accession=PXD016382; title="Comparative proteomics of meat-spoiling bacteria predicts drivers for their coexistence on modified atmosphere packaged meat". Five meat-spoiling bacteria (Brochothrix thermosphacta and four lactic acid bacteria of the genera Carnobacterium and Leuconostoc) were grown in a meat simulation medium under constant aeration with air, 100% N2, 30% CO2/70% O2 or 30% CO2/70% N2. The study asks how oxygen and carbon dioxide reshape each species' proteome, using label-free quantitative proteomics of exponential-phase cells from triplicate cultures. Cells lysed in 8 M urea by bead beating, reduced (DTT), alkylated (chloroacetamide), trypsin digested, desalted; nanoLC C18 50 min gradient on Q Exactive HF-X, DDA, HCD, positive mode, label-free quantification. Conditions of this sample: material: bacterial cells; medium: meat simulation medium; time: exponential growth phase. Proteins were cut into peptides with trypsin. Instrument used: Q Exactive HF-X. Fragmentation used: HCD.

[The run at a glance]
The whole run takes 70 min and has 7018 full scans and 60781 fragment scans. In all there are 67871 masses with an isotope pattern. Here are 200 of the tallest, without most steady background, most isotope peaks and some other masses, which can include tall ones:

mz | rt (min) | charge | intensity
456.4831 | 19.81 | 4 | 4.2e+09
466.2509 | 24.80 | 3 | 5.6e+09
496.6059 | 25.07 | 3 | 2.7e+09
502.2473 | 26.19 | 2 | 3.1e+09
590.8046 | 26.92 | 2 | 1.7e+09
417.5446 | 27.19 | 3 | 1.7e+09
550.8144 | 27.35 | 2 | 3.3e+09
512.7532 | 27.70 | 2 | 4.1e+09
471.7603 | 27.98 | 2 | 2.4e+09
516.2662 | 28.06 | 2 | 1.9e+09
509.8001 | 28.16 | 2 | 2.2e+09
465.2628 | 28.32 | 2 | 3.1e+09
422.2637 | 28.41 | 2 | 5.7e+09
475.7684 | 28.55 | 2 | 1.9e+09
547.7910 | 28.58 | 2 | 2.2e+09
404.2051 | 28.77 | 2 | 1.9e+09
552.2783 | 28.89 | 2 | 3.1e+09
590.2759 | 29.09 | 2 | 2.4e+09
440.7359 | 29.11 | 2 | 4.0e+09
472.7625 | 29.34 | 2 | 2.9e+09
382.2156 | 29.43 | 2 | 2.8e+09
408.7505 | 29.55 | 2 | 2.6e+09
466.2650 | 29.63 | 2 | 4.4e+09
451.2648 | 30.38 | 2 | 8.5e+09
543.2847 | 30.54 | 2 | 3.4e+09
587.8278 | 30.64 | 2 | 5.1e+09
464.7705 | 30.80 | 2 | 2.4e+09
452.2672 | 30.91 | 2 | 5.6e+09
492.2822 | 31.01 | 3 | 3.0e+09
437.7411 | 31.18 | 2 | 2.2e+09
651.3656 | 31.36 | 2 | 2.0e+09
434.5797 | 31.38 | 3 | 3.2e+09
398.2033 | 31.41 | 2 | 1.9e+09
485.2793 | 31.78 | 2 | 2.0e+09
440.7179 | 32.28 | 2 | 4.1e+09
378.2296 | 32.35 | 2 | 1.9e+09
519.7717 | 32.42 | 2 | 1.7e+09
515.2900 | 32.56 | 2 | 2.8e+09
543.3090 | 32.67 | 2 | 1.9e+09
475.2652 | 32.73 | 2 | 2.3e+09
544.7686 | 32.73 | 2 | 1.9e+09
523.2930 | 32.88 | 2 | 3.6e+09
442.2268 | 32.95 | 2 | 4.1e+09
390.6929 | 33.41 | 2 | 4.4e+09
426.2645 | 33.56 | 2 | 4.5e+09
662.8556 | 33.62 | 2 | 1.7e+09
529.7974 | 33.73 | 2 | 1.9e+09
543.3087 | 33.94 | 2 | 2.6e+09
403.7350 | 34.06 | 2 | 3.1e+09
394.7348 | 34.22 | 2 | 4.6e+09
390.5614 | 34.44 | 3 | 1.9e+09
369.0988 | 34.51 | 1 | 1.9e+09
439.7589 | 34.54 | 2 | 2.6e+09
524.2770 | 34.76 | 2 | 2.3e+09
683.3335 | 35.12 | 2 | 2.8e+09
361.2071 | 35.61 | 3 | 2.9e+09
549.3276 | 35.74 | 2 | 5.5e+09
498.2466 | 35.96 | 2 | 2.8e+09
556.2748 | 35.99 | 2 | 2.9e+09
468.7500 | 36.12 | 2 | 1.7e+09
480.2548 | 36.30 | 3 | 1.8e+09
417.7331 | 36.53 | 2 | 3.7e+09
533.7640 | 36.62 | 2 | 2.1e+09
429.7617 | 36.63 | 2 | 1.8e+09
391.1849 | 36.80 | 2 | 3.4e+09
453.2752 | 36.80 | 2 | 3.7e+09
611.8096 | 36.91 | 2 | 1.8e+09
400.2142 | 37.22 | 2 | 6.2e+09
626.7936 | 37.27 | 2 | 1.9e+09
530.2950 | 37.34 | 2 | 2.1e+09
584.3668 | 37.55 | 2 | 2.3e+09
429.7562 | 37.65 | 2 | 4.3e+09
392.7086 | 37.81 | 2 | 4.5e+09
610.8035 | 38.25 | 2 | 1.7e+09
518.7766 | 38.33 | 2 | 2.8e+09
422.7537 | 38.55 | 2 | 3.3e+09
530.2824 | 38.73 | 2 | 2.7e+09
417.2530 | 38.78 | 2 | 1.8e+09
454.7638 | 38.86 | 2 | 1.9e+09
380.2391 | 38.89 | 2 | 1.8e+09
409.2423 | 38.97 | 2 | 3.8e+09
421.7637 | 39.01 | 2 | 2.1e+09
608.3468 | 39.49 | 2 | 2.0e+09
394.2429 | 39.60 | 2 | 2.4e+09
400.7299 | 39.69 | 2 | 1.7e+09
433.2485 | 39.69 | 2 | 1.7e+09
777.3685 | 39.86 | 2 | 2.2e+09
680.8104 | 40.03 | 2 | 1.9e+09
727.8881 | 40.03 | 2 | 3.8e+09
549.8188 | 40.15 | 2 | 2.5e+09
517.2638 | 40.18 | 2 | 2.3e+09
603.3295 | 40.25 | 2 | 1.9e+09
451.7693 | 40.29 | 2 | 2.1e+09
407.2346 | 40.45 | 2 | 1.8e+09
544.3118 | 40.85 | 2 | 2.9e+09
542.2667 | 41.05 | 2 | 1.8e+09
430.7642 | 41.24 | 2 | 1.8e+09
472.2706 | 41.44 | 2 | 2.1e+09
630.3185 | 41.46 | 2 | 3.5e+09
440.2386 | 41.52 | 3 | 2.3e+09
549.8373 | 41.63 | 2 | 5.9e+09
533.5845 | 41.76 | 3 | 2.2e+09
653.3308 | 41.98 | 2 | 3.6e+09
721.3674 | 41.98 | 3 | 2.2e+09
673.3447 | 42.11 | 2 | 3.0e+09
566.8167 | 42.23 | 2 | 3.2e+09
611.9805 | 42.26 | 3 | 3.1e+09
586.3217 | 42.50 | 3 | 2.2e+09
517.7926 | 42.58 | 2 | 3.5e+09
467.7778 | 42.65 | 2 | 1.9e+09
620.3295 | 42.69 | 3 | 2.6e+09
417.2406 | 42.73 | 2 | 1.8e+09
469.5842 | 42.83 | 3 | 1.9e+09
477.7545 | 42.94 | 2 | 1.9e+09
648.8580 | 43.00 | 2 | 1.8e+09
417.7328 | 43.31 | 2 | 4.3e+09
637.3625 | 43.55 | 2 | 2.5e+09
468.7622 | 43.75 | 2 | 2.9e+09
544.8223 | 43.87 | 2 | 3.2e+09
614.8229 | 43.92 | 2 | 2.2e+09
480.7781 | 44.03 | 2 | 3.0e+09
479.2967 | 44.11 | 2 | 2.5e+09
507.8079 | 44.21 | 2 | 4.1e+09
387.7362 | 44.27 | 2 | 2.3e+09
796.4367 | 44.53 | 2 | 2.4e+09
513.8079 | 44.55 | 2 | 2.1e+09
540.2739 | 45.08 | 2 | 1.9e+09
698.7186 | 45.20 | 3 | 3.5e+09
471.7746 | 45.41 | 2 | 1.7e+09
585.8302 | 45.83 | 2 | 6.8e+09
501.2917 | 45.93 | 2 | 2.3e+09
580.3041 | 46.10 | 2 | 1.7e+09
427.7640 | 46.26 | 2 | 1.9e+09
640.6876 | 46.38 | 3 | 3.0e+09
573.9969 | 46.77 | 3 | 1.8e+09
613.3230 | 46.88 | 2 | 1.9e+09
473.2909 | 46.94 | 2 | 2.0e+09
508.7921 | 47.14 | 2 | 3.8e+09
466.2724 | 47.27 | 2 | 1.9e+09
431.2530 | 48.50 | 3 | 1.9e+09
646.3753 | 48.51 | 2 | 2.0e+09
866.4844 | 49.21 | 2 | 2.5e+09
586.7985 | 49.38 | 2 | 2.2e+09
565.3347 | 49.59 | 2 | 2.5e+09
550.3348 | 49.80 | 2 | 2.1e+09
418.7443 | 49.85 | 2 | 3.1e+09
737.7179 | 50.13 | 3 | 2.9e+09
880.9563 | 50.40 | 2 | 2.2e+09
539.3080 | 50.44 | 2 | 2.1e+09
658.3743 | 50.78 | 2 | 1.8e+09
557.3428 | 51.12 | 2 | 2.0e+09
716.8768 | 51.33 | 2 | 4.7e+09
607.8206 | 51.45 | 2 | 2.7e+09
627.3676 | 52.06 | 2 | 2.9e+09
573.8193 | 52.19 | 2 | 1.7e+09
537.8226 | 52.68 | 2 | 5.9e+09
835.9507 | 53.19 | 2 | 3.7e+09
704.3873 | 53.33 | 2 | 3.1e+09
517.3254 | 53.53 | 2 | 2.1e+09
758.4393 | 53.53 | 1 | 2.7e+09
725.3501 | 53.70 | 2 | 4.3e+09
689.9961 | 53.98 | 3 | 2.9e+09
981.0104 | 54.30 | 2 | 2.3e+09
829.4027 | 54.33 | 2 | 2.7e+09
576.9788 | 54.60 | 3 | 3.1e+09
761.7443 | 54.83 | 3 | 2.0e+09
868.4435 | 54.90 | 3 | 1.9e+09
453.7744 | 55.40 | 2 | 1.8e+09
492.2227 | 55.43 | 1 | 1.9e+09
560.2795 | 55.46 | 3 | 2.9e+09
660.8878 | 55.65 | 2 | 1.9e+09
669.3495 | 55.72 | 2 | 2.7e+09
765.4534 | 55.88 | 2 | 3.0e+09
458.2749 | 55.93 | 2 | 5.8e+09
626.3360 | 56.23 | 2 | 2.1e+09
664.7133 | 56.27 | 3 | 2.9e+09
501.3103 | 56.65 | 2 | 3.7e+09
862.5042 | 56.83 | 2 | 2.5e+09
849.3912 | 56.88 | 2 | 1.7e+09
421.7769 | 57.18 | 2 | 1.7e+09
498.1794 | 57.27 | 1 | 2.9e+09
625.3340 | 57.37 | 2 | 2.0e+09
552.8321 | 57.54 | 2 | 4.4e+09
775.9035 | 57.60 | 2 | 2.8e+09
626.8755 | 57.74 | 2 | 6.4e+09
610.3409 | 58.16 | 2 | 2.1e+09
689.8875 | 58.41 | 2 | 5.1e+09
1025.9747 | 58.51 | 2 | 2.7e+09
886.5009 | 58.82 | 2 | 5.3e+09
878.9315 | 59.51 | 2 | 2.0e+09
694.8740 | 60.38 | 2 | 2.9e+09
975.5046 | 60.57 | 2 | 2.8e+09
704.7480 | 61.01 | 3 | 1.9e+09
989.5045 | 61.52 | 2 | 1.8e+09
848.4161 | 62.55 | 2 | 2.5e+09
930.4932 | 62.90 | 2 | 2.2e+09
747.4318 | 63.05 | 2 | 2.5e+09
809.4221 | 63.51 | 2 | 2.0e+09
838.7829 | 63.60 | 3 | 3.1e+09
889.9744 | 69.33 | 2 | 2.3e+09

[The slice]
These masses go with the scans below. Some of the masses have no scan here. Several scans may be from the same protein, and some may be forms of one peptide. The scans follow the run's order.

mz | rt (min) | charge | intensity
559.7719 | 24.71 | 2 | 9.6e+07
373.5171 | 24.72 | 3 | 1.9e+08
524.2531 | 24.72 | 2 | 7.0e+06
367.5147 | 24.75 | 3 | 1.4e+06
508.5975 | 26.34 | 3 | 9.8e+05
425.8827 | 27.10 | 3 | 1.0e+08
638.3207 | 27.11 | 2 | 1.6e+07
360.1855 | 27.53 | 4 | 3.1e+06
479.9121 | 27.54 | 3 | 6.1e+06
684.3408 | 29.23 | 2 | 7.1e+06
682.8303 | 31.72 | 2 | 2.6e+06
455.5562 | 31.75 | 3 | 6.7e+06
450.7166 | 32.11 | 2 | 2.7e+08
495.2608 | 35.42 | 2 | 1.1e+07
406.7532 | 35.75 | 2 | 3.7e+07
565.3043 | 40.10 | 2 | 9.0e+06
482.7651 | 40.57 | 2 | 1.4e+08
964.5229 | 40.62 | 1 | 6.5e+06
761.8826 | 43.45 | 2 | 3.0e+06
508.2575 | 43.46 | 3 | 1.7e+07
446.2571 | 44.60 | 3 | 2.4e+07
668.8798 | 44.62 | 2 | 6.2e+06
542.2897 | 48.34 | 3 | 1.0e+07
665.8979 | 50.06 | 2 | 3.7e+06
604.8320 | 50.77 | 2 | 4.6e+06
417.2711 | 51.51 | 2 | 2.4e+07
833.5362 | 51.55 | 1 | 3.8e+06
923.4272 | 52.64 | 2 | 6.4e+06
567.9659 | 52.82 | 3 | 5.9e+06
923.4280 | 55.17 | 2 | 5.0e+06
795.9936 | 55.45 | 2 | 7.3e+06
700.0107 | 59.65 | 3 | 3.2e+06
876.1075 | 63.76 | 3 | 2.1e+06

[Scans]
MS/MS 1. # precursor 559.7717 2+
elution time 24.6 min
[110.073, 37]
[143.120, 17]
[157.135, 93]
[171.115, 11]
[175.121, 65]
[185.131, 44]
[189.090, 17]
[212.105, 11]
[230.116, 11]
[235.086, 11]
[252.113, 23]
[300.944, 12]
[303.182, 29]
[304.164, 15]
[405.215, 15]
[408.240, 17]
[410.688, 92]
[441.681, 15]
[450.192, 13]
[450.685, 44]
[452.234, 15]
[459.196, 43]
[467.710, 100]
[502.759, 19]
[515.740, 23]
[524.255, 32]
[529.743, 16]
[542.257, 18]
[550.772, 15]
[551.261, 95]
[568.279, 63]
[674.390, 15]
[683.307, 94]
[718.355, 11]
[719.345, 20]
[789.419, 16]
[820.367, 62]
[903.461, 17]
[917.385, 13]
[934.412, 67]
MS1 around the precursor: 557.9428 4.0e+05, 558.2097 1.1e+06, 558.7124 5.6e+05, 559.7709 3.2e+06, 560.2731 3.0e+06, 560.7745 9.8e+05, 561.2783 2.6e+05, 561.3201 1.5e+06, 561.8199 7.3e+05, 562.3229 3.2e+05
Top hit: ALNHDYTER
Assignment confidence: very high
From: HD domain-containing protein (KII88_01780, A0AB35FXA0)
Fragment assignments: 110.073 -> imm. H; 157.135 -> a2+; 175.121 -> y1+; 185.131 -> b2+; 252.113 -> NH internal; 304.164 -> y2+; 405.215 -> y3+; 410.688 -> y6++; 459.196 -> y7-NH3++; 467.710 -> y7++; 515.740 -> y8-NH3++; 524.255 -> y8++; 551.261 -> b5+; 568.279 -> y4+; 683.307 -> y5+; 820.367 -> y6+; 917.385 -> y7-NH3+; 934.412 -> y7+

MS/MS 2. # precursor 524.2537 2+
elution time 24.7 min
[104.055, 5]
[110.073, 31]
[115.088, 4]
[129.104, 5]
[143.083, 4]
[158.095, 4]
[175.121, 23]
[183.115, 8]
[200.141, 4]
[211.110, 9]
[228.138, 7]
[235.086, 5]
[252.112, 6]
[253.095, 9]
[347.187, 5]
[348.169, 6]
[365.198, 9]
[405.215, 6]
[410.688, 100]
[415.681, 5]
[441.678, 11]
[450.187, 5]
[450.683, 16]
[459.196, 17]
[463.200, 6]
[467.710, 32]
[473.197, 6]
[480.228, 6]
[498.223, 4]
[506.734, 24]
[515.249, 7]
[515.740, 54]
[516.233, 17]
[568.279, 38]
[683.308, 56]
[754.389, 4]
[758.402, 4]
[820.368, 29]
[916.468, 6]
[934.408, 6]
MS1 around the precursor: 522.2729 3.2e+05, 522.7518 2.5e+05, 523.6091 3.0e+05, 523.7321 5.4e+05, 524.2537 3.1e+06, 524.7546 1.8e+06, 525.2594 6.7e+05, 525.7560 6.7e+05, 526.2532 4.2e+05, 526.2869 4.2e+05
Relative to scan 1, the neutral mass is about 71.04 Da lighter. The two peak together, so the shorter may have broken off the longer in the ion source. The peaks in common include scan 1's y1+, y3+, y4+, y5+, y6+, y6++, y7+ and y7++. Shifted by that mass: that scan's b5+ to 480.228 (b4+ here).
Top hit: LNHDYTER
Assignment confidence: very high
From: HD domain-containing protein (KII88_01780, A0AB35FXA0)
Fragment assignments: 110.073 -> imm. H; 158.095 -> y1-NH3+; 175.121 -> y1+; 200.141 -> a2+; 211.110 -> b2-NH3+; 228.138 -> b2+; 252.112 -> NH internal; 253.095 -> HD internal; 347.187 -> b3-H2O+; 348.169 -> b3-NH3+; 365.198 -> b3+; 405.215 -> y3+; 410.688 -> y6++; 459.196 -> y7-NH3++; 463.200 -> b4-NH3+; 467.710 -> y7++; 480.228 -> b4+; 515.249 -> p-H2O++; 515.740 -> p-NH3++; 568.279 -> y4+; 683.308 -> y5+; 820.368 -> y6+; 934.408 -> y7+

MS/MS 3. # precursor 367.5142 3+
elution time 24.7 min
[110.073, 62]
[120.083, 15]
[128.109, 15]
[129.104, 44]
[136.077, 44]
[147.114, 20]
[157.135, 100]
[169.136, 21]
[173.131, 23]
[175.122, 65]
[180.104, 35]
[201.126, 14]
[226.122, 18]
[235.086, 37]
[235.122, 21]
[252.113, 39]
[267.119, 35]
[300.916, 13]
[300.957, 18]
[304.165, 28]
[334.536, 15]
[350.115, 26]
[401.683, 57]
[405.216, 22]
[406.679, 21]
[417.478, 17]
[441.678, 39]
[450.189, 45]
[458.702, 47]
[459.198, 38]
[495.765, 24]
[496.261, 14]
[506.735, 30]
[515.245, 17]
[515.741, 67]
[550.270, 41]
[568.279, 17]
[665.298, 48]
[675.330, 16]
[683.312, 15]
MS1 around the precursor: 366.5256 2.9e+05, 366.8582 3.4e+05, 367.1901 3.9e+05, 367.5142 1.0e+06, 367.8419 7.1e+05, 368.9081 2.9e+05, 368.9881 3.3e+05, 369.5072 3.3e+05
Against scan 1, this peptide measures about 18.01 Da lighter. The peaks in common include that scan's y1+, y2+, y3+ and y4+. Shifted by that mass, divided by the ion's charge: scan 1's y5+ to 665.298, y6++ to 401.683, y7++ to 458.702, y8++ to 515.245.
Top hit: ALNHD(-18.01)YTER
Assignment confidence: moderate
Could also be: ALNHDYT(-18.01)ER [very low]
From: HD domain-containing protein (KII88_01780, A0AB35FXA0)
Fragment assignments (top candidate): 110.073 -> imm. H; 136.077 -> imm. Y; 157.135 -> a2+; 175.122 -> y1+; 235.086 -> HD(-18.01) internal; 252.113 -> NH internal; 304.165 -> y2+; 401.683 -> y6++; 405.216 -> y3+; 450.189 -> y7-NH3++; 458.702 -> y7++; 506.735 -> y8-NH3++; 515.245 -> y8++; 550.270 -> y4-H2O+; 568.279 -> y4+; 665.298 -> y5+

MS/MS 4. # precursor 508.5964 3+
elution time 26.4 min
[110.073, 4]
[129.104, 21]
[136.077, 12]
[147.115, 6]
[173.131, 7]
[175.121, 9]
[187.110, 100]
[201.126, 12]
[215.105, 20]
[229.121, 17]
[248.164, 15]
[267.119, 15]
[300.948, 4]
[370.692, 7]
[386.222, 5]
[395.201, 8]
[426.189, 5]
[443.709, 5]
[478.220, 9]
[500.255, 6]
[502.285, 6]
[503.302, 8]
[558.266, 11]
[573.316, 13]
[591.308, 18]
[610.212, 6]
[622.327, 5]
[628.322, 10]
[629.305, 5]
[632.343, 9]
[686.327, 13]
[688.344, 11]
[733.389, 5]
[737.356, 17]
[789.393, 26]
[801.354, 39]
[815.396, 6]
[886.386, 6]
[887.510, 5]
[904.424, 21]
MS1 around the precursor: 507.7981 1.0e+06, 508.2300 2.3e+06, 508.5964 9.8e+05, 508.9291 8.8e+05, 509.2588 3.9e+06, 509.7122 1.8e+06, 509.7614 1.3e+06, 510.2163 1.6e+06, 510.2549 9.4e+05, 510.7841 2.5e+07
Top hit: RQATGNYTETVQR
Assignment confidence: high
From: Glycosyltransferase (KII88_06705, A0AB35G0J3)
Fragment assignments: 136.077 -> imm. Y; 175.121 -> y1+; 503.302 -> y4+; 628.322 -> b6+; 632.343 -> y5+; 733.389 -> y6+
Probably mixed in: DVDGAYM(+15.99)TK, 2+, precursor 508.23. Ions: 147.115 -> y1+; 215.105 -> b2+; 248.164 -> y2+; 395.201 -> y3+; 558.266 -> y4+; 629.305 -> y5+; 686.327 -> y6+; 801.354 -> y7+

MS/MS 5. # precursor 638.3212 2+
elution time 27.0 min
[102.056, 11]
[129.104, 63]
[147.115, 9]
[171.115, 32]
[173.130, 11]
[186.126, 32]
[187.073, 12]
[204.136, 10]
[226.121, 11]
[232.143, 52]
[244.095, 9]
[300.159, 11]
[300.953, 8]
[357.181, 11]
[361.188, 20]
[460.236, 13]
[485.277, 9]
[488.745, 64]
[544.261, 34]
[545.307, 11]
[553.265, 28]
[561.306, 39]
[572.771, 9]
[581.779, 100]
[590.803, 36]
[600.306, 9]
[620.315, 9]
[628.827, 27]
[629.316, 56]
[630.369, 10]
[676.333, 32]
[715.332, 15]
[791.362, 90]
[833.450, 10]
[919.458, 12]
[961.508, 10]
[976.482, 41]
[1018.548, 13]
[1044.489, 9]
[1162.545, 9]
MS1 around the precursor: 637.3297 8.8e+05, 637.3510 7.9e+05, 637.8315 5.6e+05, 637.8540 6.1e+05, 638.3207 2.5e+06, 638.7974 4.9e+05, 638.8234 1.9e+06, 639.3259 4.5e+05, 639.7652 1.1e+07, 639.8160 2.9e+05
Top hit: LGEGKDDSIEGR
Assignment confidence: very high
From: HD domain-containing protein (KII88_01780, A0AB35FXA0)
Fragment assignments: 102.056 -> imm. E; 171.115 -> b2+; 186.126 -> GK internal; 187.073 -> GE internal; 232.143 -> y2+; 244.095 -> GEG internal; 300.159 -> b3+; 357.181 -> b4+; 361.188 -> y3+; 460.236 -> y8++; 485.277 -> b5+; 488.745 -> y9++; 544.261 -> y10-H2O++; 553.265 -> y10++; 561.306 -> y5+; 572.771 -> y11-H2O++; 581.779 -> y11++; 600.306 -> b6+; 629.316 -> p-H2O++; 676.333 -> y6+; 715.332 -> b7+; 791.362 -> y7+; 919.458 -> y8+; 976.482 -> y9+; 1044.489 -> b10+; 1162.545 -> y11+

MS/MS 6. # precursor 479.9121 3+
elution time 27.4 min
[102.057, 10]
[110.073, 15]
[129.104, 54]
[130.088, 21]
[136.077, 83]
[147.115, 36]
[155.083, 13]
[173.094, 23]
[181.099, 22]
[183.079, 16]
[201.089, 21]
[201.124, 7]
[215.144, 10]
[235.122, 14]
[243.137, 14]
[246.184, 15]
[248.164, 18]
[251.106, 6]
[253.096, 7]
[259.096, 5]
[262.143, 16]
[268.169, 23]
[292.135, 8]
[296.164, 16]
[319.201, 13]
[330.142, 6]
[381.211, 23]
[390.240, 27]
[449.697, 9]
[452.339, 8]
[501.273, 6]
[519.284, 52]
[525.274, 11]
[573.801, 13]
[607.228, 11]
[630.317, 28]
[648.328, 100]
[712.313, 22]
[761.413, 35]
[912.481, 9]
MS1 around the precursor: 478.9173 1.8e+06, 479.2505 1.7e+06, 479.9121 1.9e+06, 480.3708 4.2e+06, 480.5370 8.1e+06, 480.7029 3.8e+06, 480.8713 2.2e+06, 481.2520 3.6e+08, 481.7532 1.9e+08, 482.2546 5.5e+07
Top hit: YQPHNVAAHSWK
Assignment confidence: high
From: HD domain-containing protein (KII88_01780, A0AB35FXA0)
Fragment assignments: 110.073 -> imm. H; 129.104 -> y1-H2O+; 130.088 -> y1-NH3+; 136.077 -> imm. Y; 147.115 -> y1+; 292.135 -> b2+; 525.274 -> y9++; 573.801 -> y10++; 912.481 -> y8+

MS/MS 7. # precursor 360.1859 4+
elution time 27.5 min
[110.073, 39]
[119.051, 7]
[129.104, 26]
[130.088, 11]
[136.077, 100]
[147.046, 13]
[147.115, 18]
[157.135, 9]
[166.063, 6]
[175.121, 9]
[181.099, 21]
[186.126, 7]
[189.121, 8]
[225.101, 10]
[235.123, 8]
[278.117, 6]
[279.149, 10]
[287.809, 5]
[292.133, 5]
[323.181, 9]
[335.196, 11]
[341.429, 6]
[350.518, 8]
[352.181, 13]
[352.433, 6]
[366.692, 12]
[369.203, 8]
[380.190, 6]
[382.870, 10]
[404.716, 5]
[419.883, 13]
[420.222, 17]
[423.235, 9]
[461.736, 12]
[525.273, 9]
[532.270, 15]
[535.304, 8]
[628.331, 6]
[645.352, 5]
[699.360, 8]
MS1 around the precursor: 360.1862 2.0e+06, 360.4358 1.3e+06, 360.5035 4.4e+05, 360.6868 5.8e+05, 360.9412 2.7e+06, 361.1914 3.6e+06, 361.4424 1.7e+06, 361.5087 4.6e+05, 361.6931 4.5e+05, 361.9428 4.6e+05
The same neutral mass as scan 6, at another charge and at about the same time. Shared peaks include scan 6's b2+, y1+ and y9++.
Top hit: YQPHNVAAHSWK
Assignment confidence: very high
From: HD domain-containing protein (KII88_01780, A0AB35FXA0)
Fragment assignments: 110.073 -> imm. H; 129.104 -> y1-H2O+; 130.088 -> y1-NH3+; 136.077 -> imm. Y; 147.115 -> y1+; 225.101 -> HS internal; 235.123 -> PH internal; 279.149 -> y4++; 292.133 -> b2+; 350.518 -> y9+++; 382.870 -> y10+++; 525.273 -> y9++; 628.331 -> y5+; 699.360 -> y6+

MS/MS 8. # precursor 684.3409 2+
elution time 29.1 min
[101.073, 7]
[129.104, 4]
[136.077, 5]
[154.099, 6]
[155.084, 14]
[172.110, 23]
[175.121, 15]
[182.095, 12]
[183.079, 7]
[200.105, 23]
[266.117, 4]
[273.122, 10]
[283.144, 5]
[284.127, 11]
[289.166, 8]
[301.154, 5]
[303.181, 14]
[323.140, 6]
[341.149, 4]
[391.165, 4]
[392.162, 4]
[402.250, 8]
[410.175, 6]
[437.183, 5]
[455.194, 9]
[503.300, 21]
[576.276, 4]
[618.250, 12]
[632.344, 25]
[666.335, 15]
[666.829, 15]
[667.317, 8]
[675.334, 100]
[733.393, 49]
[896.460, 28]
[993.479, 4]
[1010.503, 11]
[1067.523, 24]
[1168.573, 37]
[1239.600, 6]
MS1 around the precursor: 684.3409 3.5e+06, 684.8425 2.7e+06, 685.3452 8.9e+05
Compared with scan 4, this peptide measures about 156.10 Da lighter. Recurring here: scan 4's y1+, y4+, y5+ and y6+.
Top hit: QATGNYTETVQR
Assignment confidence: very high
From: Glycosyltransferase (KII88_06705, A0AB35G0J3)
Fragment assignments: 101.073 -> a1+; 136.077 -> imm. Y; 172.110 -> a2+; 175.121 -> y1+; 182.095 -> b2-H2O+; 183.079 -> b2-NH3+; 200.105 -> b2+; 273.122 -> TGN internal; 283.144 -> b3-H2O+; 284.127 -> b3-NH3+; 301.154 -> b3+; 303.181 -> y2+; 341.149 -> b4-NH3+; 402.250 -> y3+; 455.194 -> b5-NH3+; 503.300 -> y4+; 576.276 -> y10-NH3++; 632.344 -> y5+; 675.334 -> p-H2O++; 733.393 -> y6+; 896.460 -> y7+; 993.479 -> y8-NH3+; 1010.503 -> y8+; 1067.523 -> y9+; 1168.573 -> y10+; 1239.600 -> y11+

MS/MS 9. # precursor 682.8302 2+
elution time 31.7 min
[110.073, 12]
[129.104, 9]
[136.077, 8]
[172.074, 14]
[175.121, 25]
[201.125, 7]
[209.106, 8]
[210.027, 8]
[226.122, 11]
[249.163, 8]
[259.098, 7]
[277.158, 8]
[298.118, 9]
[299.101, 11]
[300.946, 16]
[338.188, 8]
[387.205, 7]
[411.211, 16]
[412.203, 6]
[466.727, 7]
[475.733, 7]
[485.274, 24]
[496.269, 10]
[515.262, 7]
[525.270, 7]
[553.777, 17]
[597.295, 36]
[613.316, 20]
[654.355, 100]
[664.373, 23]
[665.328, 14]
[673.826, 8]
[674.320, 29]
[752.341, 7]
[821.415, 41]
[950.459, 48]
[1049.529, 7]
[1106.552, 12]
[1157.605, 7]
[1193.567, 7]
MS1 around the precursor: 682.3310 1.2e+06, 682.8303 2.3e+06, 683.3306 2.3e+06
Top hit: GNSGVEHAQFYR
Assignment confidence: very high
From: Glycosyltransferase (KII88_06705, A0AB35G0J3)
Fragment assignments: 110.073 -> imm. H; 136.077 -> imm. Y; 172.074 -> b2+; 175.121 -> y1+; 209.106 -> HA internal; 298.118 -> b4-H2O+; 299.101 -> b4-NH3+; 338.188 -> y2+; 411.211 -> y6++; 466.727 -> y7-H2O++; 475.733 -> y7++; 525.270 -> y8++; 553.777 -> y9++; 597.295 -> y10++; 613.316 -> y4+; 673.826 -> p-H2O++; 674.320 -> p-NH3++; 752.341 -> b8+; 821.415 -> y6+; 950.459 -> y7+; 1049.529 -> y8+; 1106.552 -> y9+

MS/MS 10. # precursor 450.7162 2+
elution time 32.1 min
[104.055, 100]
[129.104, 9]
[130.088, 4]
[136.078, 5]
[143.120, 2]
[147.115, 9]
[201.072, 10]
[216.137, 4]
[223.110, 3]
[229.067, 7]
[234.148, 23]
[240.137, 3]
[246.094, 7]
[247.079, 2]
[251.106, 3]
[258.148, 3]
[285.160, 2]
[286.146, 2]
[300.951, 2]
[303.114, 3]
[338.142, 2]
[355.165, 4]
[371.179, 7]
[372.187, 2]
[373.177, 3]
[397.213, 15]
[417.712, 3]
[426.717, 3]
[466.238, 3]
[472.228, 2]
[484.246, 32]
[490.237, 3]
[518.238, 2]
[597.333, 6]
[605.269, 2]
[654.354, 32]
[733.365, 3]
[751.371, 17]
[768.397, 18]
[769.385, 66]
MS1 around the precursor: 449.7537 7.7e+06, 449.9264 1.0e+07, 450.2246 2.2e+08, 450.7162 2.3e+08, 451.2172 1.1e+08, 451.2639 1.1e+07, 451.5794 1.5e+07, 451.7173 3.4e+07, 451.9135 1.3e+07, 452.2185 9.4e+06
Top hit: unassigned

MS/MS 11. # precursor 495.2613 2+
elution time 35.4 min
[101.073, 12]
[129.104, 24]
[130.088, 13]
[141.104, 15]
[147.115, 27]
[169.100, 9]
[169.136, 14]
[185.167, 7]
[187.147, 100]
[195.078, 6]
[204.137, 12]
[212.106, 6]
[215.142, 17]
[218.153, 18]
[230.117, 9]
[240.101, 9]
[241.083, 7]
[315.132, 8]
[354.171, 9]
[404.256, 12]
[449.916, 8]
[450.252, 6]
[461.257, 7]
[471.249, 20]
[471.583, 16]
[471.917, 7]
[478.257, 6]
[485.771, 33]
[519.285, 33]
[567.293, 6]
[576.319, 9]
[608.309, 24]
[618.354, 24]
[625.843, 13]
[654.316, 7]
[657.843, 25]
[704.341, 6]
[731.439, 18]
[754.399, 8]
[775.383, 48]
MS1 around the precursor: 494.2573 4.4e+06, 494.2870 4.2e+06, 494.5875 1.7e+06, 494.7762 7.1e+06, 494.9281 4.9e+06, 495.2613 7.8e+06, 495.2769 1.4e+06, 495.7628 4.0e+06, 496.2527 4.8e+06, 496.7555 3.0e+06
Top hit: TIADQWQK
Assignment confidence: very high
From: Glycosyltransferase (KII88_06705, A0AB35G0J3)
Fragment assignments: 101.073 -> imm. Q; 129.104 -> y1-H2O+; 130.088 -> y1-NH3+; 147.115 -> y1+; 187.147 -> a2+; 215.142 -> b2+; 315.132 -> ADQ internal; 461.257 -> y3+; 704.341 -> y5+; 775.383 -> y6+

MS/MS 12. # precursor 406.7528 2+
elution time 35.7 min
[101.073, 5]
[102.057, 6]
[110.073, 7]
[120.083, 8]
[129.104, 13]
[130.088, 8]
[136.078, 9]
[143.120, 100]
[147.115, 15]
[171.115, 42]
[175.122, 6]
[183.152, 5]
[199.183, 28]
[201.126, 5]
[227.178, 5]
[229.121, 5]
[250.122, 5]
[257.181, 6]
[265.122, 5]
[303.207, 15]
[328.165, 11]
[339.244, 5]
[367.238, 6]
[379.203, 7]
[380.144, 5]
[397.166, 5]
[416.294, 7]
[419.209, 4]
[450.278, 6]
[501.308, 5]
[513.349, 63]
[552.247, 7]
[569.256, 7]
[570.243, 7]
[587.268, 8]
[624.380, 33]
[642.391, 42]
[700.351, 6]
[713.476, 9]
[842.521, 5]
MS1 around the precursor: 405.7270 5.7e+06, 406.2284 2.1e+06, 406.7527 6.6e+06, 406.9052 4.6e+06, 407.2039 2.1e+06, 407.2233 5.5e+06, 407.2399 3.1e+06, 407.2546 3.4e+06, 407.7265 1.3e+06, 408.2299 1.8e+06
Top hit: AVEPLGVK
Assignment confidence: very high
From: YqeG family HAD IIIA-type phosphatase (KII88_01690, A0AB35FXB5)
Fragment assignments: 102.057 -> imm. E; 129.104 -> y1-H2O+; 130.088 -> y1-NH3+; 143.120 -> a2+; 147.115 -> y1+; 171.115 -> b2+; 201.126 -> VE-CO internal; 229.121 -> VE internal; 303.207 -> y3+; 367.238 -> PLGV internal; 379.203 -> b4-H2O+; 416.294 -> y4+; 513.349 -> y5+; 624.380 -> y6-H2O+; 642.391 -> y6+

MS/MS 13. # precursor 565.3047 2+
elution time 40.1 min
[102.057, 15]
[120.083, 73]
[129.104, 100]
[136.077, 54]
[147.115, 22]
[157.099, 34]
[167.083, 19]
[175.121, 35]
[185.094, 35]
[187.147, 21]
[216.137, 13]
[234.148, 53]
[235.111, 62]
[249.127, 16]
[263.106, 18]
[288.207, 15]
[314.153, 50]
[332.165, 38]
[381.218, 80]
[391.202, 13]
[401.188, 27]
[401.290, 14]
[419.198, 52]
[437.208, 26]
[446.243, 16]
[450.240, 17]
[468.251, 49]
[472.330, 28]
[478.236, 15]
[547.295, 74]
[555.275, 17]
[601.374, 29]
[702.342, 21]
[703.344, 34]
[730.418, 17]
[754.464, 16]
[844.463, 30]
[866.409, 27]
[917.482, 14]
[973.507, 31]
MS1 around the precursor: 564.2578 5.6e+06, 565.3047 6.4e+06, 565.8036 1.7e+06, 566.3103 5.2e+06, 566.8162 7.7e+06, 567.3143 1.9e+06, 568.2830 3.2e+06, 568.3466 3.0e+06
Top hit: GVENEEALIR
Assignment confidence: very high
From: Glycosyltransferase (KII88_06705, A0AB35G0J3)
Fragment assignments: 102.057 -> imm. E; 129.104 -> a2+; 157.099 -> b2+; 175.121 -> y1+; 288.207 -> y2+; 401.290 -> y3+; 472.330 -> y4+; 601.374 -> y5+; 730.418 -> y6+; 844.463 -> y7+; 973.507 -> y8+

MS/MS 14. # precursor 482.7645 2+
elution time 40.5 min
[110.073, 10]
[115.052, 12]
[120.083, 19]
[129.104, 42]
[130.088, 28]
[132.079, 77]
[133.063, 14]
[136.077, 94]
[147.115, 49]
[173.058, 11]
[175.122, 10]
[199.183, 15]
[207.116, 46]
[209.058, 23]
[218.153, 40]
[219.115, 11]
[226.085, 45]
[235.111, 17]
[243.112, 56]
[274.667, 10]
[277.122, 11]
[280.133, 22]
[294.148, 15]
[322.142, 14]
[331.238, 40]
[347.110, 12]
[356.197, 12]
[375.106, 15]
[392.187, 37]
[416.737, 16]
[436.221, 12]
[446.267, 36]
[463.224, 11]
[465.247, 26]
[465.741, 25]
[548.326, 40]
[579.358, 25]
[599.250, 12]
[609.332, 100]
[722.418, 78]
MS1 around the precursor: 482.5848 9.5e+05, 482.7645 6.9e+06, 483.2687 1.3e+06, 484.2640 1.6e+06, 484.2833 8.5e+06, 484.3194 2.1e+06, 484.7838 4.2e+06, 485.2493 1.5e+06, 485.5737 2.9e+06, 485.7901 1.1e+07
Top hit: NQLYDLAK
Assignment confidence: very high
From: HD domain-containing protein (KII88_01780, A0AB35FXA0)
Fragment assignments: 129.104 -> y1-H2O+; 130.088 -> y1-NH3+; 136.077 -> imm. Y; 147.115 -> y1+; 218.153 -> y2+; 226.085 -> b2-NH3+; 243.112 -> b2+; 331.238 -> y3+; 356.197 -> b3+; 392.187 -> LYD internal; 416.737 -> y7-H2O++; 446.267 -> y4+; 463.224 -> YDLA internal; 609.332 -> y5+; 722.418 -> y6+

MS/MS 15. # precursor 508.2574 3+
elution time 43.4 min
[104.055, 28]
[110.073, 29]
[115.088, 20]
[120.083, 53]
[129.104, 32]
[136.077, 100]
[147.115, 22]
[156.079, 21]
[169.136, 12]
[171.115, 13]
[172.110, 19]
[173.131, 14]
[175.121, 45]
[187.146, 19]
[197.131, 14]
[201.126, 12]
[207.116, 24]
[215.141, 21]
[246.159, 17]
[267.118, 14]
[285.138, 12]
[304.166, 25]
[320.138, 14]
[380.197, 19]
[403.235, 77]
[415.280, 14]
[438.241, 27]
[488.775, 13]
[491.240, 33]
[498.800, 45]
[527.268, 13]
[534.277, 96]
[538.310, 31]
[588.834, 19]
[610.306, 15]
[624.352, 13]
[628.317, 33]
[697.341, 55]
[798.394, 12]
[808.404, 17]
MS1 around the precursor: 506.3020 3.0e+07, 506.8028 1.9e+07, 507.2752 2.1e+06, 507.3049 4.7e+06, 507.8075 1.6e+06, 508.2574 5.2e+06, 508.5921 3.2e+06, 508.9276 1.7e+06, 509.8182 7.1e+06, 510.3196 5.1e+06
Top hit: LEHFTPTYMVER
Assignment confidence: very high
From: YqeG family HAD IIIA-type phosphatase (KII88_01690, A0AB35FXB5)
Fragment assignments: 104.055 -> imm. M; 110.073 -> imm. H; 120.083 -> imm. F; 136.077 -> imm. Y; 175.121 -> y1+; 215.141 -> a2+; 285.138 -> HF internal; 304.166 -> y2+; 380.197 -> b3+; 403.235 -> y3+; 527.268 -> b4+; 534.277 -> y4+; 610.306 -> b10++; 628.317 -> b5+; 697.341 -> y5+; 798.394 -> y6+; 808.404 -> b7-H2O+

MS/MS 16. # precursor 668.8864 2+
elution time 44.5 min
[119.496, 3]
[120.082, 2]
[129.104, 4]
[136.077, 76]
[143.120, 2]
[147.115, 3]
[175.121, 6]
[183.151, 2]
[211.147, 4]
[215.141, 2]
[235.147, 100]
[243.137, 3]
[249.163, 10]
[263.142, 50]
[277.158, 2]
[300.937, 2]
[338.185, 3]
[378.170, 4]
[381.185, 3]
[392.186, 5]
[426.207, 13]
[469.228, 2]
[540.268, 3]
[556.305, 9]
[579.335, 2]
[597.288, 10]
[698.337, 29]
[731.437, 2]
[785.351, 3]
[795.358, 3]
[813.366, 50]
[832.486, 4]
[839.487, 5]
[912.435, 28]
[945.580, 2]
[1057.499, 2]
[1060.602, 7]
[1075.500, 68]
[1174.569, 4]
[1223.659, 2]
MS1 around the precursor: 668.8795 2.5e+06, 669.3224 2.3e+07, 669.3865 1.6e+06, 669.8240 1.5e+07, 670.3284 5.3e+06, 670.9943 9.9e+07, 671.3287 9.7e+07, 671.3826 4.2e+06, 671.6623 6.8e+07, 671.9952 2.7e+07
Top hit: IYDLTVEDLKK
Assignment confidence: high
From: YqeG family HAD IIIA-type phosphatase (KII88_01690, A0AB35FXB5)
Fragment assignments: 129.104 -> y1-H2O+; 136.077 -> imm. Y; 147.115 -> y1+; 249.163 -> a2+; 277.158 -> b2+; 392.186 -> b3+; 731.437 -> y6+; 832.486 -> y7+; 945.580 -> y8+; 1060.602 -> y9+; 1223.659 -> y10+
Probably mixed in: YVYVDTGAMYR, 2+, precursor 669.32. Ions: 175.121 -> y1+; 263.142 -> b2+; 338.185 -> y2+; 426.207 -> b3+; 469.228 -> y3+; 540.268 -> y4+; 597.288 -> y5+; 698.337 -> y6+; 813.366 -> y7+; 912.435 -> y8+; 1075.500 -> y9+; 1174.569 -> y10+

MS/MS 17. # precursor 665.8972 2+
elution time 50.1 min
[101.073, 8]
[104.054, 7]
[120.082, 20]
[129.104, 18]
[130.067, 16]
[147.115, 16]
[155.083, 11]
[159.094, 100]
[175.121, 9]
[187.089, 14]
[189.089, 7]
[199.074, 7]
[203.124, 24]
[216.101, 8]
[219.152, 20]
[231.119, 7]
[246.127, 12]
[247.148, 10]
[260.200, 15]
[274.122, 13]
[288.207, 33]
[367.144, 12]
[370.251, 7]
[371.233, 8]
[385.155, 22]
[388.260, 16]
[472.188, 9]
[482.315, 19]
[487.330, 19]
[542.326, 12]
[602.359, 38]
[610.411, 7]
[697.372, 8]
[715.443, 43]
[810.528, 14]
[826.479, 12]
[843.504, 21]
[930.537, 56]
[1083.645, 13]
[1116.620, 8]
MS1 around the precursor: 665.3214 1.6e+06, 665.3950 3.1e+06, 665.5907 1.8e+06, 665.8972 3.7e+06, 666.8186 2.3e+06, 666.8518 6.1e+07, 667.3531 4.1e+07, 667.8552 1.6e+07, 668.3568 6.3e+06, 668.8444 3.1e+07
Top hit: FVSWSLKPLPR at M+1
Assignment confidence: high
From: YqeG family HAD IIIA-type phosphatase (KII88_01690, A0AB35FXB5)
Fragment assignments: 120.082 -> imm. F; 159.094 -> imm. W; 175.121 -> y1+; 219.152 -> a2+; 247.148 -> b2+; 482.315 -> y4+; 542.326 -> y9++; 610.411 -> y5+; 810.528 -> y7+; 1083.645 -> y9+

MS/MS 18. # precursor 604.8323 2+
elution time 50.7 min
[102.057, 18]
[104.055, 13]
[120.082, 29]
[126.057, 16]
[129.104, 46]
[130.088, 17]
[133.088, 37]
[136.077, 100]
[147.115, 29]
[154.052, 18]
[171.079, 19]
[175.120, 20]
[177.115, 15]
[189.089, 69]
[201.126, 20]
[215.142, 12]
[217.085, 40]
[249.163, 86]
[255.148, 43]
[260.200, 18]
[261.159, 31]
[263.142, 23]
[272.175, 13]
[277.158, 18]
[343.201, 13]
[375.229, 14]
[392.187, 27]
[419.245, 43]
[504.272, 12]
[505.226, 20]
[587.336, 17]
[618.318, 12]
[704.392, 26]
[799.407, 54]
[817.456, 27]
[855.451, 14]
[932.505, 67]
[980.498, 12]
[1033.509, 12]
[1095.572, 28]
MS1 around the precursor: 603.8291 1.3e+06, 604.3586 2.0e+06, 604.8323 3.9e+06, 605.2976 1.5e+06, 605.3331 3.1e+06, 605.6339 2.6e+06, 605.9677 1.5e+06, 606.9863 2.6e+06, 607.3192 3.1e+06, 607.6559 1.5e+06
Against scan 16, the neutral mass is about 128.11 Da lighter. Shared peaks include scan 16's b2+, b3+ and y1+. Shifted by that mass: scan 16's y7+ to 704.392 (y6+ here), y9+ to 932.505 (y8+ here), y10+ to 1095.572 (y9+ here).
Top hit: IYDLTVEDLK
Assignment confidence: very high
From: YqeG family HAD IIIA-type phosphatase (KII88_01690, A0AB35FXB5)
Fragment assignments: 102.057 -> imm. E; 129.104 -> y1-H2O+; 130.088 -> y1-NH3+; 136.077 -> imm. Y; 147.115 -> y1+; 201.126 -> TV internal; 215.142 -> LT internal; 249.163 -> a2+; 260.200 -> y2+; 277.158 -> b2+; 375.229 -> y3+; 392.187 -> b3+; 504.272 -> y4+; 704.392 -> y6+; 932.505 -> y8+; 1095.572 -> y9+

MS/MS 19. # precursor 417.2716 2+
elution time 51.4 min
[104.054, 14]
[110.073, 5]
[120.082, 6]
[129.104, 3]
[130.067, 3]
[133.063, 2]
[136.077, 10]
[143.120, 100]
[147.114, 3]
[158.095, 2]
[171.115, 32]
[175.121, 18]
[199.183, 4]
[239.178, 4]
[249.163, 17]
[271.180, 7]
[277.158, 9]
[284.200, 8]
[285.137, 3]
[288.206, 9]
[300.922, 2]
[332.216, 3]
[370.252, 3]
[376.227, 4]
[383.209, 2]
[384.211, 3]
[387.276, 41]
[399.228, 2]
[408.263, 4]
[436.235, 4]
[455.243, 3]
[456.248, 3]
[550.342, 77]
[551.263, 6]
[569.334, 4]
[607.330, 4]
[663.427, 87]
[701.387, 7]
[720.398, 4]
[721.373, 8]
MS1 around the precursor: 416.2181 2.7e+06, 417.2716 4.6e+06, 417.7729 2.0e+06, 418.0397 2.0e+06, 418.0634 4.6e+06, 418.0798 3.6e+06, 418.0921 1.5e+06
Top hit: GILYVLR
Assignment confidence: high
From: YqeG family HAD IIIA-type phosphatase (KII88_01690, A0AB35FXB5)
Fragment assignments: 136.077 -> imm. Y; 143.120 -> a2+; 158.095 -> y1-NH3+; 171.115 -> b2+; 175.121 -> y1+; 249.163 -> LY-CO internal; 271.180 -> y2-NH3+; 277.158 -> LY internal; 284.200 -> b3+; 288.206 -> y2+; 332.216 -> y5++; 370.252 -> y3-NH3+; 376.227 -> LYV internal; 387.276 -> y3+; 408.263 -> p-H2O++; 550.342 -> y4+; 663.427 -> y5+

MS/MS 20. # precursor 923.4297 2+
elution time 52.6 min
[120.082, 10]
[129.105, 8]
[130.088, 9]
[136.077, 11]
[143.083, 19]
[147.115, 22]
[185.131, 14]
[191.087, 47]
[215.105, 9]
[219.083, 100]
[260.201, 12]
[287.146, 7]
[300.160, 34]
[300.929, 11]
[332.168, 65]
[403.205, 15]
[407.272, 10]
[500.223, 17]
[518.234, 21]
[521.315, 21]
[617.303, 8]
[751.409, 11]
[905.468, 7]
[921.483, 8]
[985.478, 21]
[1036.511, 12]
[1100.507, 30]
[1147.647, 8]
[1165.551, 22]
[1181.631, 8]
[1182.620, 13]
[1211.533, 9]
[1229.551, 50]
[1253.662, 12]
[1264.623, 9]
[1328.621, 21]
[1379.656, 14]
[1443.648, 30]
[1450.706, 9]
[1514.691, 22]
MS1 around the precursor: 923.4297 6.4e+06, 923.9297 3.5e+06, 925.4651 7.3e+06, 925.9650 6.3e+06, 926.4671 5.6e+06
Top hit: SMLADVEDSM(+15.99)TENFIK
Assignment confidence: very high
From: HD domain-containing protein (KII88_01780, A0AB35FXA0)
Fragment assignments: 120.082 -> imm. F; 129.105 -> y1-H2O+; 130.088 -> y1-NH3+; 147.115 -> y1+; 185.131 -> LA internal; 191.087 -> a2+; 215.105 -> DV internal; 219.083 -> b2+; 260.201 -> y2+; 300.160 -> LAD internal; 332.168 -> b3+; 403.205 -> b4+; 407.272 -> y3+; 500.223 -> b5-H2O+; 518.234 -> b5+; 521.315 -> y4+; 617.303 -> b6+; 751.409 -> y6+; 921.483 -> y8-CH4SO+; 985.478 -> y8+; 1036.511 -> y9-CH4SO+; 1100.507 -> y9+; 1165.551 -> y10-CH4SO+; 1211.533 -> y10-H2O+; 1229.551 -> y10+; 1264.623 -> y11-CH4SO+; 1328.621 -> y11+; 1379.656 -> y12-CH4SO+; 1443.648 -> y12+; 1514.691 -> y13+

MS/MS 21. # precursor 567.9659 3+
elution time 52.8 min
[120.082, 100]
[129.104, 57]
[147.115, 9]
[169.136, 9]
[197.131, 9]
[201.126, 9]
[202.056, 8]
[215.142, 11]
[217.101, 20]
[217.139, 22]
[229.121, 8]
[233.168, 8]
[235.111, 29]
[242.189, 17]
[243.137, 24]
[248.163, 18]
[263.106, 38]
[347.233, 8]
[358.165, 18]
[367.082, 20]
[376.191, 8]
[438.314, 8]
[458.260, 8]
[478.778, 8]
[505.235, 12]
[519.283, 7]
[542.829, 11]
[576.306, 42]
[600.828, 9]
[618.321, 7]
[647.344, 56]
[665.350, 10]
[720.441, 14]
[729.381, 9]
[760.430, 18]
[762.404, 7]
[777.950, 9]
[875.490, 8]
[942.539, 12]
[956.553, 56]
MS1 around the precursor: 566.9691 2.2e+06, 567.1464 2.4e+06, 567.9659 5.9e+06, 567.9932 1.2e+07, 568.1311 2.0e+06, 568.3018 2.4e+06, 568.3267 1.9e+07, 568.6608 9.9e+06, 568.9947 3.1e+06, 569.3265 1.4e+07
Top hit: unassigned

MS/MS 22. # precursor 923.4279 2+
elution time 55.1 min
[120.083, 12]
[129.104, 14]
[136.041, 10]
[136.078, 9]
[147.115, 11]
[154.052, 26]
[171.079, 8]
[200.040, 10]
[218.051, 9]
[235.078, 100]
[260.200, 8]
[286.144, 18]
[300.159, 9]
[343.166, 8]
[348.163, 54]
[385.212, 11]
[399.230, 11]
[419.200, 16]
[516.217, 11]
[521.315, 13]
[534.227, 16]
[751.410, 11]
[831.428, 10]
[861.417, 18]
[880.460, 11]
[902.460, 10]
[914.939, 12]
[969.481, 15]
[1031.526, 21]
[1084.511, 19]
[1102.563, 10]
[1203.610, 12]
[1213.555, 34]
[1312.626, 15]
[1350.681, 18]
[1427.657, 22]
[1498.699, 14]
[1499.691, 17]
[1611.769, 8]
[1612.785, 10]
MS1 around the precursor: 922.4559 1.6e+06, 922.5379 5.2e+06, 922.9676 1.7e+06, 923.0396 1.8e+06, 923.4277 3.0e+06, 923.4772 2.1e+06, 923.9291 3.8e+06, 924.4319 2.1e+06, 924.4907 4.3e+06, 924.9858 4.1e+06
The same precursor as scan 20, but 3 min later. A modification may sit on another residue here, which would move the fragments between the two sites. Shared peaks include scan 20's y1+, y2+, y4+ and y6+.
Top hit: SM(+15.99)LADVEDSMTENFIK
Assignment confidence: very high
From: HD domain-containing protein (KII88_01780, A0AB35FXA0)
Fragment assignments: 120.083 -> imm. F; 129.104 -> y1-H2O+; 147.115 -> y1+; 171.079 -> b2-CH4SO+; 235.078 -> b2+; 260.200 -> y2+; 286.144 -> ADV internal; 300.159 -> LAD internal; 348.163 -> b3+; 399.230 -> LADV internal; 419.200 -> b4+; 516.217 -> b5-H2O+; 521.315 -> y4+; 534.227 -> b5+; 751.410 -> y6+; 969.481 -> y8+; 1084.511 -> y9+; 1213.555 -> y10+; 1312.626 -> y11+; 1427.657 -> y12+; 1498.699 -> y13+; 1499.691 -> y13+ isotope; 1611.769 -> y14+; 1612.785 -> y14+ isotope

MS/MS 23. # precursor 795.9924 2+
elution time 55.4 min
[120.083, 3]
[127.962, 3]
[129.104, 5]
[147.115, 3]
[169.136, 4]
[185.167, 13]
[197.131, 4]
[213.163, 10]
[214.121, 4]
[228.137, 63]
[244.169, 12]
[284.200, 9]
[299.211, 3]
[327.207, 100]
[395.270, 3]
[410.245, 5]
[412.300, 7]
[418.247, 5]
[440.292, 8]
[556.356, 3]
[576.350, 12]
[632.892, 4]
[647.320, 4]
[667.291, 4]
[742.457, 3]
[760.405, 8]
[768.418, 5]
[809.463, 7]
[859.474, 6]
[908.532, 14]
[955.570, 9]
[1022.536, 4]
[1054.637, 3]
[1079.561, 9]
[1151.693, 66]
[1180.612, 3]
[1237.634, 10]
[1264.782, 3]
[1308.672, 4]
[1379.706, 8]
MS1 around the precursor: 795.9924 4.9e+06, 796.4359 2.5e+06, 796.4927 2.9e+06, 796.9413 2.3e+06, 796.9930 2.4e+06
Top hit: INVIPVGGVSVNVVPK
Assignment confidence: very high
From: Glycosyltransferase (KII88_06705, A0AB35G0J3)
Fragment assignments: 129.104 -> y1-H2O+; 147.115 -> y1+; 169.136 -> PV-CO internal; 197.131 -> PV internal; 214.121 -> NV internal; 228.137 -> b2+; 244.169 -> y2+; 299.211 -> a3+; 327.207 -> b3+; 410.245 -> NVVP internal; 412.300 -> a4+; 440.292 -> b4+; 556.356 -> y5+; 576.350 -> y12++; 632.892 -> y13++; 742.457 -> y7+; 955.570 -> y10+; 1054.637 -> y11+; 1151.693 -> y12+; 1264.782 -> y13+
Probably mixed in: IVAAGTGYVLNDGSVR, 2+, precursor 796.44. Ions: 213.163 -> b2+; 284.200 -> b3+; 418.247 -> y4+; 647.320 -> y6+; 760.405 -> y7+; 859.474 -> y8+; 1022.536 -> y9+; 1079.561 -> y10+; 1180.612 -> y11+; 1237.634 -> y12+; 1308.672 -> y13+; 1379.706 -> y14+

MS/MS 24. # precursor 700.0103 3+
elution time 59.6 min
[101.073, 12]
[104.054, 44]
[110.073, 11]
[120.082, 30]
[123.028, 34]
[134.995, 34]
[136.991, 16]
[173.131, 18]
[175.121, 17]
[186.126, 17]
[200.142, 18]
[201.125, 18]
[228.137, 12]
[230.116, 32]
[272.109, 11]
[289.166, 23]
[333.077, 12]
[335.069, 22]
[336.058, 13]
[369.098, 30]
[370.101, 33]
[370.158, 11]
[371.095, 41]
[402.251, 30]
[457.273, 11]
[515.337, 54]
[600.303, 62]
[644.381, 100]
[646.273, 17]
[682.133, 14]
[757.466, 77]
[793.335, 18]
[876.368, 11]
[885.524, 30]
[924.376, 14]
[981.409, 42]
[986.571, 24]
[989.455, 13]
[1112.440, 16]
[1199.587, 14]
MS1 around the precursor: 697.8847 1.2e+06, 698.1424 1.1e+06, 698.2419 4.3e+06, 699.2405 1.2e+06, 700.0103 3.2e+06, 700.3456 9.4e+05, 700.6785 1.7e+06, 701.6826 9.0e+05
Top hit: TMHEFFMGMTQLELINR
Assignment confidence: very high
From: HD domain-containing protein (KII88_01780, A0AB35FXA0)
Fragment assignments: 101.073 -> imm. Q; 104.054 -> imm. M; 110.073 -> imm. H; 120.082 -> imm. F; 175.121 -> y1+; 200.142 -> IN-CO internal; 228.137 -> IN internal; 230.116 -> TQ internal; 289.166 -> y2+; 370.158 -> b3+; 402.251 -> y3+; 515.337 -> y4+; 644.381 -> y5+; 646.273 -> b5+; 757.466 -> y6+; 793.335 -> b6+; 885.524 -> y7+; 924.376 -> b7+; 981.409 -> b8+; 986.571 -> y8+; 1112.440 -> b9+

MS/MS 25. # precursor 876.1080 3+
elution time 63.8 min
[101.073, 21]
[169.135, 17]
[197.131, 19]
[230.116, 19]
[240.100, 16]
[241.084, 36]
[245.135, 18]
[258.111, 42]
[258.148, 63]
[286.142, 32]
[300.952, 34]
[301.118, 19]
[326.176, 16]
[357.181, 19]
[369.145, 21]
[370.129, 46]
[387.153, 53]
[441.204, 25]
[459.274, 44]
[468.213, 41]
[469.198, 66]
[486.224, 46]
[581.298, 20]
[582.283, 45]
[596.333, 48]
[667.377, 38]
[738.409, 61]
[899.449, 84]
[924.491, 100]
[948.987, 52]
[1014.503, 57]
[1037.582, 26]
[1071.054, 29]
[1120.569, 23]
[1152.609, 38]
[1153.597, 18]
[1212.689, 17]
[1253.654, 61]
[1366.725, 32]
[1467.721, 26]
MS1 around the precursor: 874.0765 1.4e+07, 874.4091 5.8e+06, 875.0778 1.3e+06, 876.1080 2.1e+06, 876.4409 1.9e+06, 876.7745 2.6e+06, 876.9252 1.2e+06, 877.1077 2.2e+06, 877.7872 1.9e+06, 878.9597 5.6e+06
Top hit: QEEVIMVGDQMLTDIWAAHGAGVR
Assignment confidence: very high
From: YqeG family HAD IIIA-type phosphatase (KII88_01690, A0AB35FXB5)
Fragment assignments: 101.073 -> a1+; 230.116 -> a2+; 240.100 -> b2-H2O+; 241.084 -> b2-NH3+; 245.135 -> IM internal; 258.111 -> b2+; 301.118 -> GDQ internal; 369.145 -> b3-H2O+; 370.129 -> b3-NH3+; 387.153 -> b3+; 459.274 -> y5+; 468.213 -> b4-H2O+; 469.198 -> b4-NH3+; 486.224 -> b4+; 581.298 -> b5-H2O+; 582.283 -> b5-NH3+; 596.333 -> y6+; 667.377 -> y7+; 738.409 -> y8+; 899.449 -> y17++; 924.491 -> y9+; 948.987 -> y18++; 1014.503 -> y19++; 1037.582 -> y10+; 1071.054 -> y20++; 1120.569 -> y21++; 1152.609 -> y11+; 1253.654 -> y12+; 1366.725 -> y13+

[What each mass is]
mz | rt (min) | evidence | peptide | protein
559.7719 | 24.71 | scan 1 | ALNHDYTER | HD domain-containing protein (A0AB35FXA0)
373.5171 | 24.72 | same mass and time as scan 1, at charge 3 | ALNHDYTER | HD domain-containing protein (A0AB35FXA0)
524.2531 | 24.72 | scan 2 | LNHDYTER | HD domain-containing protein (A0AB35FXA0)
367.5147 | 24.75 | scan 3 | ALNHD(-18.01)YTER (site uncertain) | HD domain-containing protein (A0AB35FXA0)
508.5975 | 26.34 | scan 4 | RQATGNYTETVQR | Glycosyltransferase (A0AB35G0J3)
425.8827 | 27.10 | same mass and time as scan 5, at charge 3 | LGEGKDDSIEGR | HD domain-containing protein (A0AB35FXA0)
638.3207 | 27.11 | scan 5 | LGEGKDDSIEGR | HD domain-containing protein (A0AB35FXA0)
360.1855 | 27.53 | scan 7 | YQPHNVAAHSWK | HD domain-containing protein (A0AB35FXA0)
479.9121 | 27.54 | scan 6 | YQPHNVAAHSWK | HD domain-containing protein (A0AB35FXA0)
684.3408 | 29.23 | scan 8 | QATGNYTETVQR | Glycosyltransferase (A0AB35G0J3)
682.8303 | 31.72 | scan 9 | GNSGVEHAQFYR | Glycosyltransferase (A0AB35G0J3)
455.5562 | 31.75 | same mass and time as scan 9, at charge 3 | GNSGVEHAQFYR | Glycosyltransferase (A0AB35G0J3)
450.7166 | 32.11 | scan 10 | unassigned | -
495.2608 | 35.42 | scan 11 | TIADQWQK | Glycosyltransferase (A0AB35G0J3)
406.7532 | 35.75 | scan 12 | AVEPLGVK | YqeG family HAD IIIA-type phosphatase (A0AB35FXB5)
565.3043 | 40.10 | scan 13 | GVENEEALIR | Glycosyltransferase (A0AB35G0J3)
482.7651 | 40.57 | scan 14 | NQLYDLAK | HD domain-containing protein (A0AB35FXA0)
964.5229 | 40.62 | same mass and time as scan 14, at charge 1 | NQLYDLAK | HD domain-containing protein (A0AB35FXA0)
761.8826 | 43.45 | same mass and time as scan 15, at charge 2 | LEHFTPTYMVER | YqeG family HAD IIIA-type phosphatase (A0AB35FXB5)
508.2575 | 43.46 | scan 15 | LEHFTPTYMVER | YqeG family HAD IIIA-type phosphatase (A0AB35FXB5)
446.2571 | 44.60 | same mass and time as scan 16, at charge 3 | IYDLTVEDLKK | YqeG family HAD IIIA-type phosphatase (A0AB35FXB5)
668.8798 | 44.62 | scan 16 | IYDLTVEDLKK | YqeG family HAD IIIA-type phosphatase (A0AB35FXB5)
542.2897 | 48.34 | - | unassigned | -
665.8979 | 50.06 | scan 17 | FVSWSLKPLPR at M+1 | YqeG family HAD IIIA-type phosphatase (A0AB35FXB5)
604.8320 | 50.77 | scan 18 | IYDLTVEDLK | YqeG family HAD IIIA-type phosphatase (A0AB35FXB5)
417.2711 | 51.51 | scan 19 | GILYVLR | YqeG family HAD IIIA-type phosphatase (A0AB35FXB5)
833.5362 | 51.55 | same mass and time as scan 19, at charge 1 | GILYVLR | YqeG family HAD IIIA-type phosphatase (A0AB35FXB5)
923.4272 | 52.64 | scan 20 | SMLADVEDSM(+15.99)TENFIK | HD domain-containing protein (A0AB35FXA0)
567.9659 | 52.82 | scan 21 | unassigned | -
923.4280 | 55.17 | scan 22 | SM(+15.99)LADVEDSMTENFIK | HD domain-containing protein (A0AB35FXA0)
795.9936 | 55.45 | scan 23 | INVIPVGGVSVNVVPK | Glycosyltransferase (A0AB35G0J3)
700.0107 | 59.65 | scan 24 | TMHEFFMGMTQLELINR | HD domain-containing protein (A0AB35FXA0)
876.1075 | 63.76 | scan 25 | QEEVIMVGDQMLTDIWAAHGAGVR | YqeG family HAD IIIA-type phosphatase (A0AB35FXB5)

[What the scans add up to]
- Scans 1, 2, 3, 5, 6, 7, 14, 20, 22 and 24: 7 peptides of HD domain-containing protein (KII88_01780, A0AB35FXA0). These scans cover residues 2-18, 25-36, 64-72, 90-105, 120-131 and 198-205 of its 216 residues.
- Scans 4, 8, 9, 11, 13 and 23: 6 peptides of Glycosyltransferase (KII88_06705, A0AB35G0J3). These scans cover residues 12-23, 102-114, 198-207, 280-295 and 469-476 of its 482 residues.
- Scans 12, 15, 16, 17, 18, 19 and 25: 7 peptides of YqeG family HAD IIIA-type phosphatase (KII88_01690, A0AB35FXB5). These scans cover residues 3-25, 79-104 and 110-133 of its 178 residues.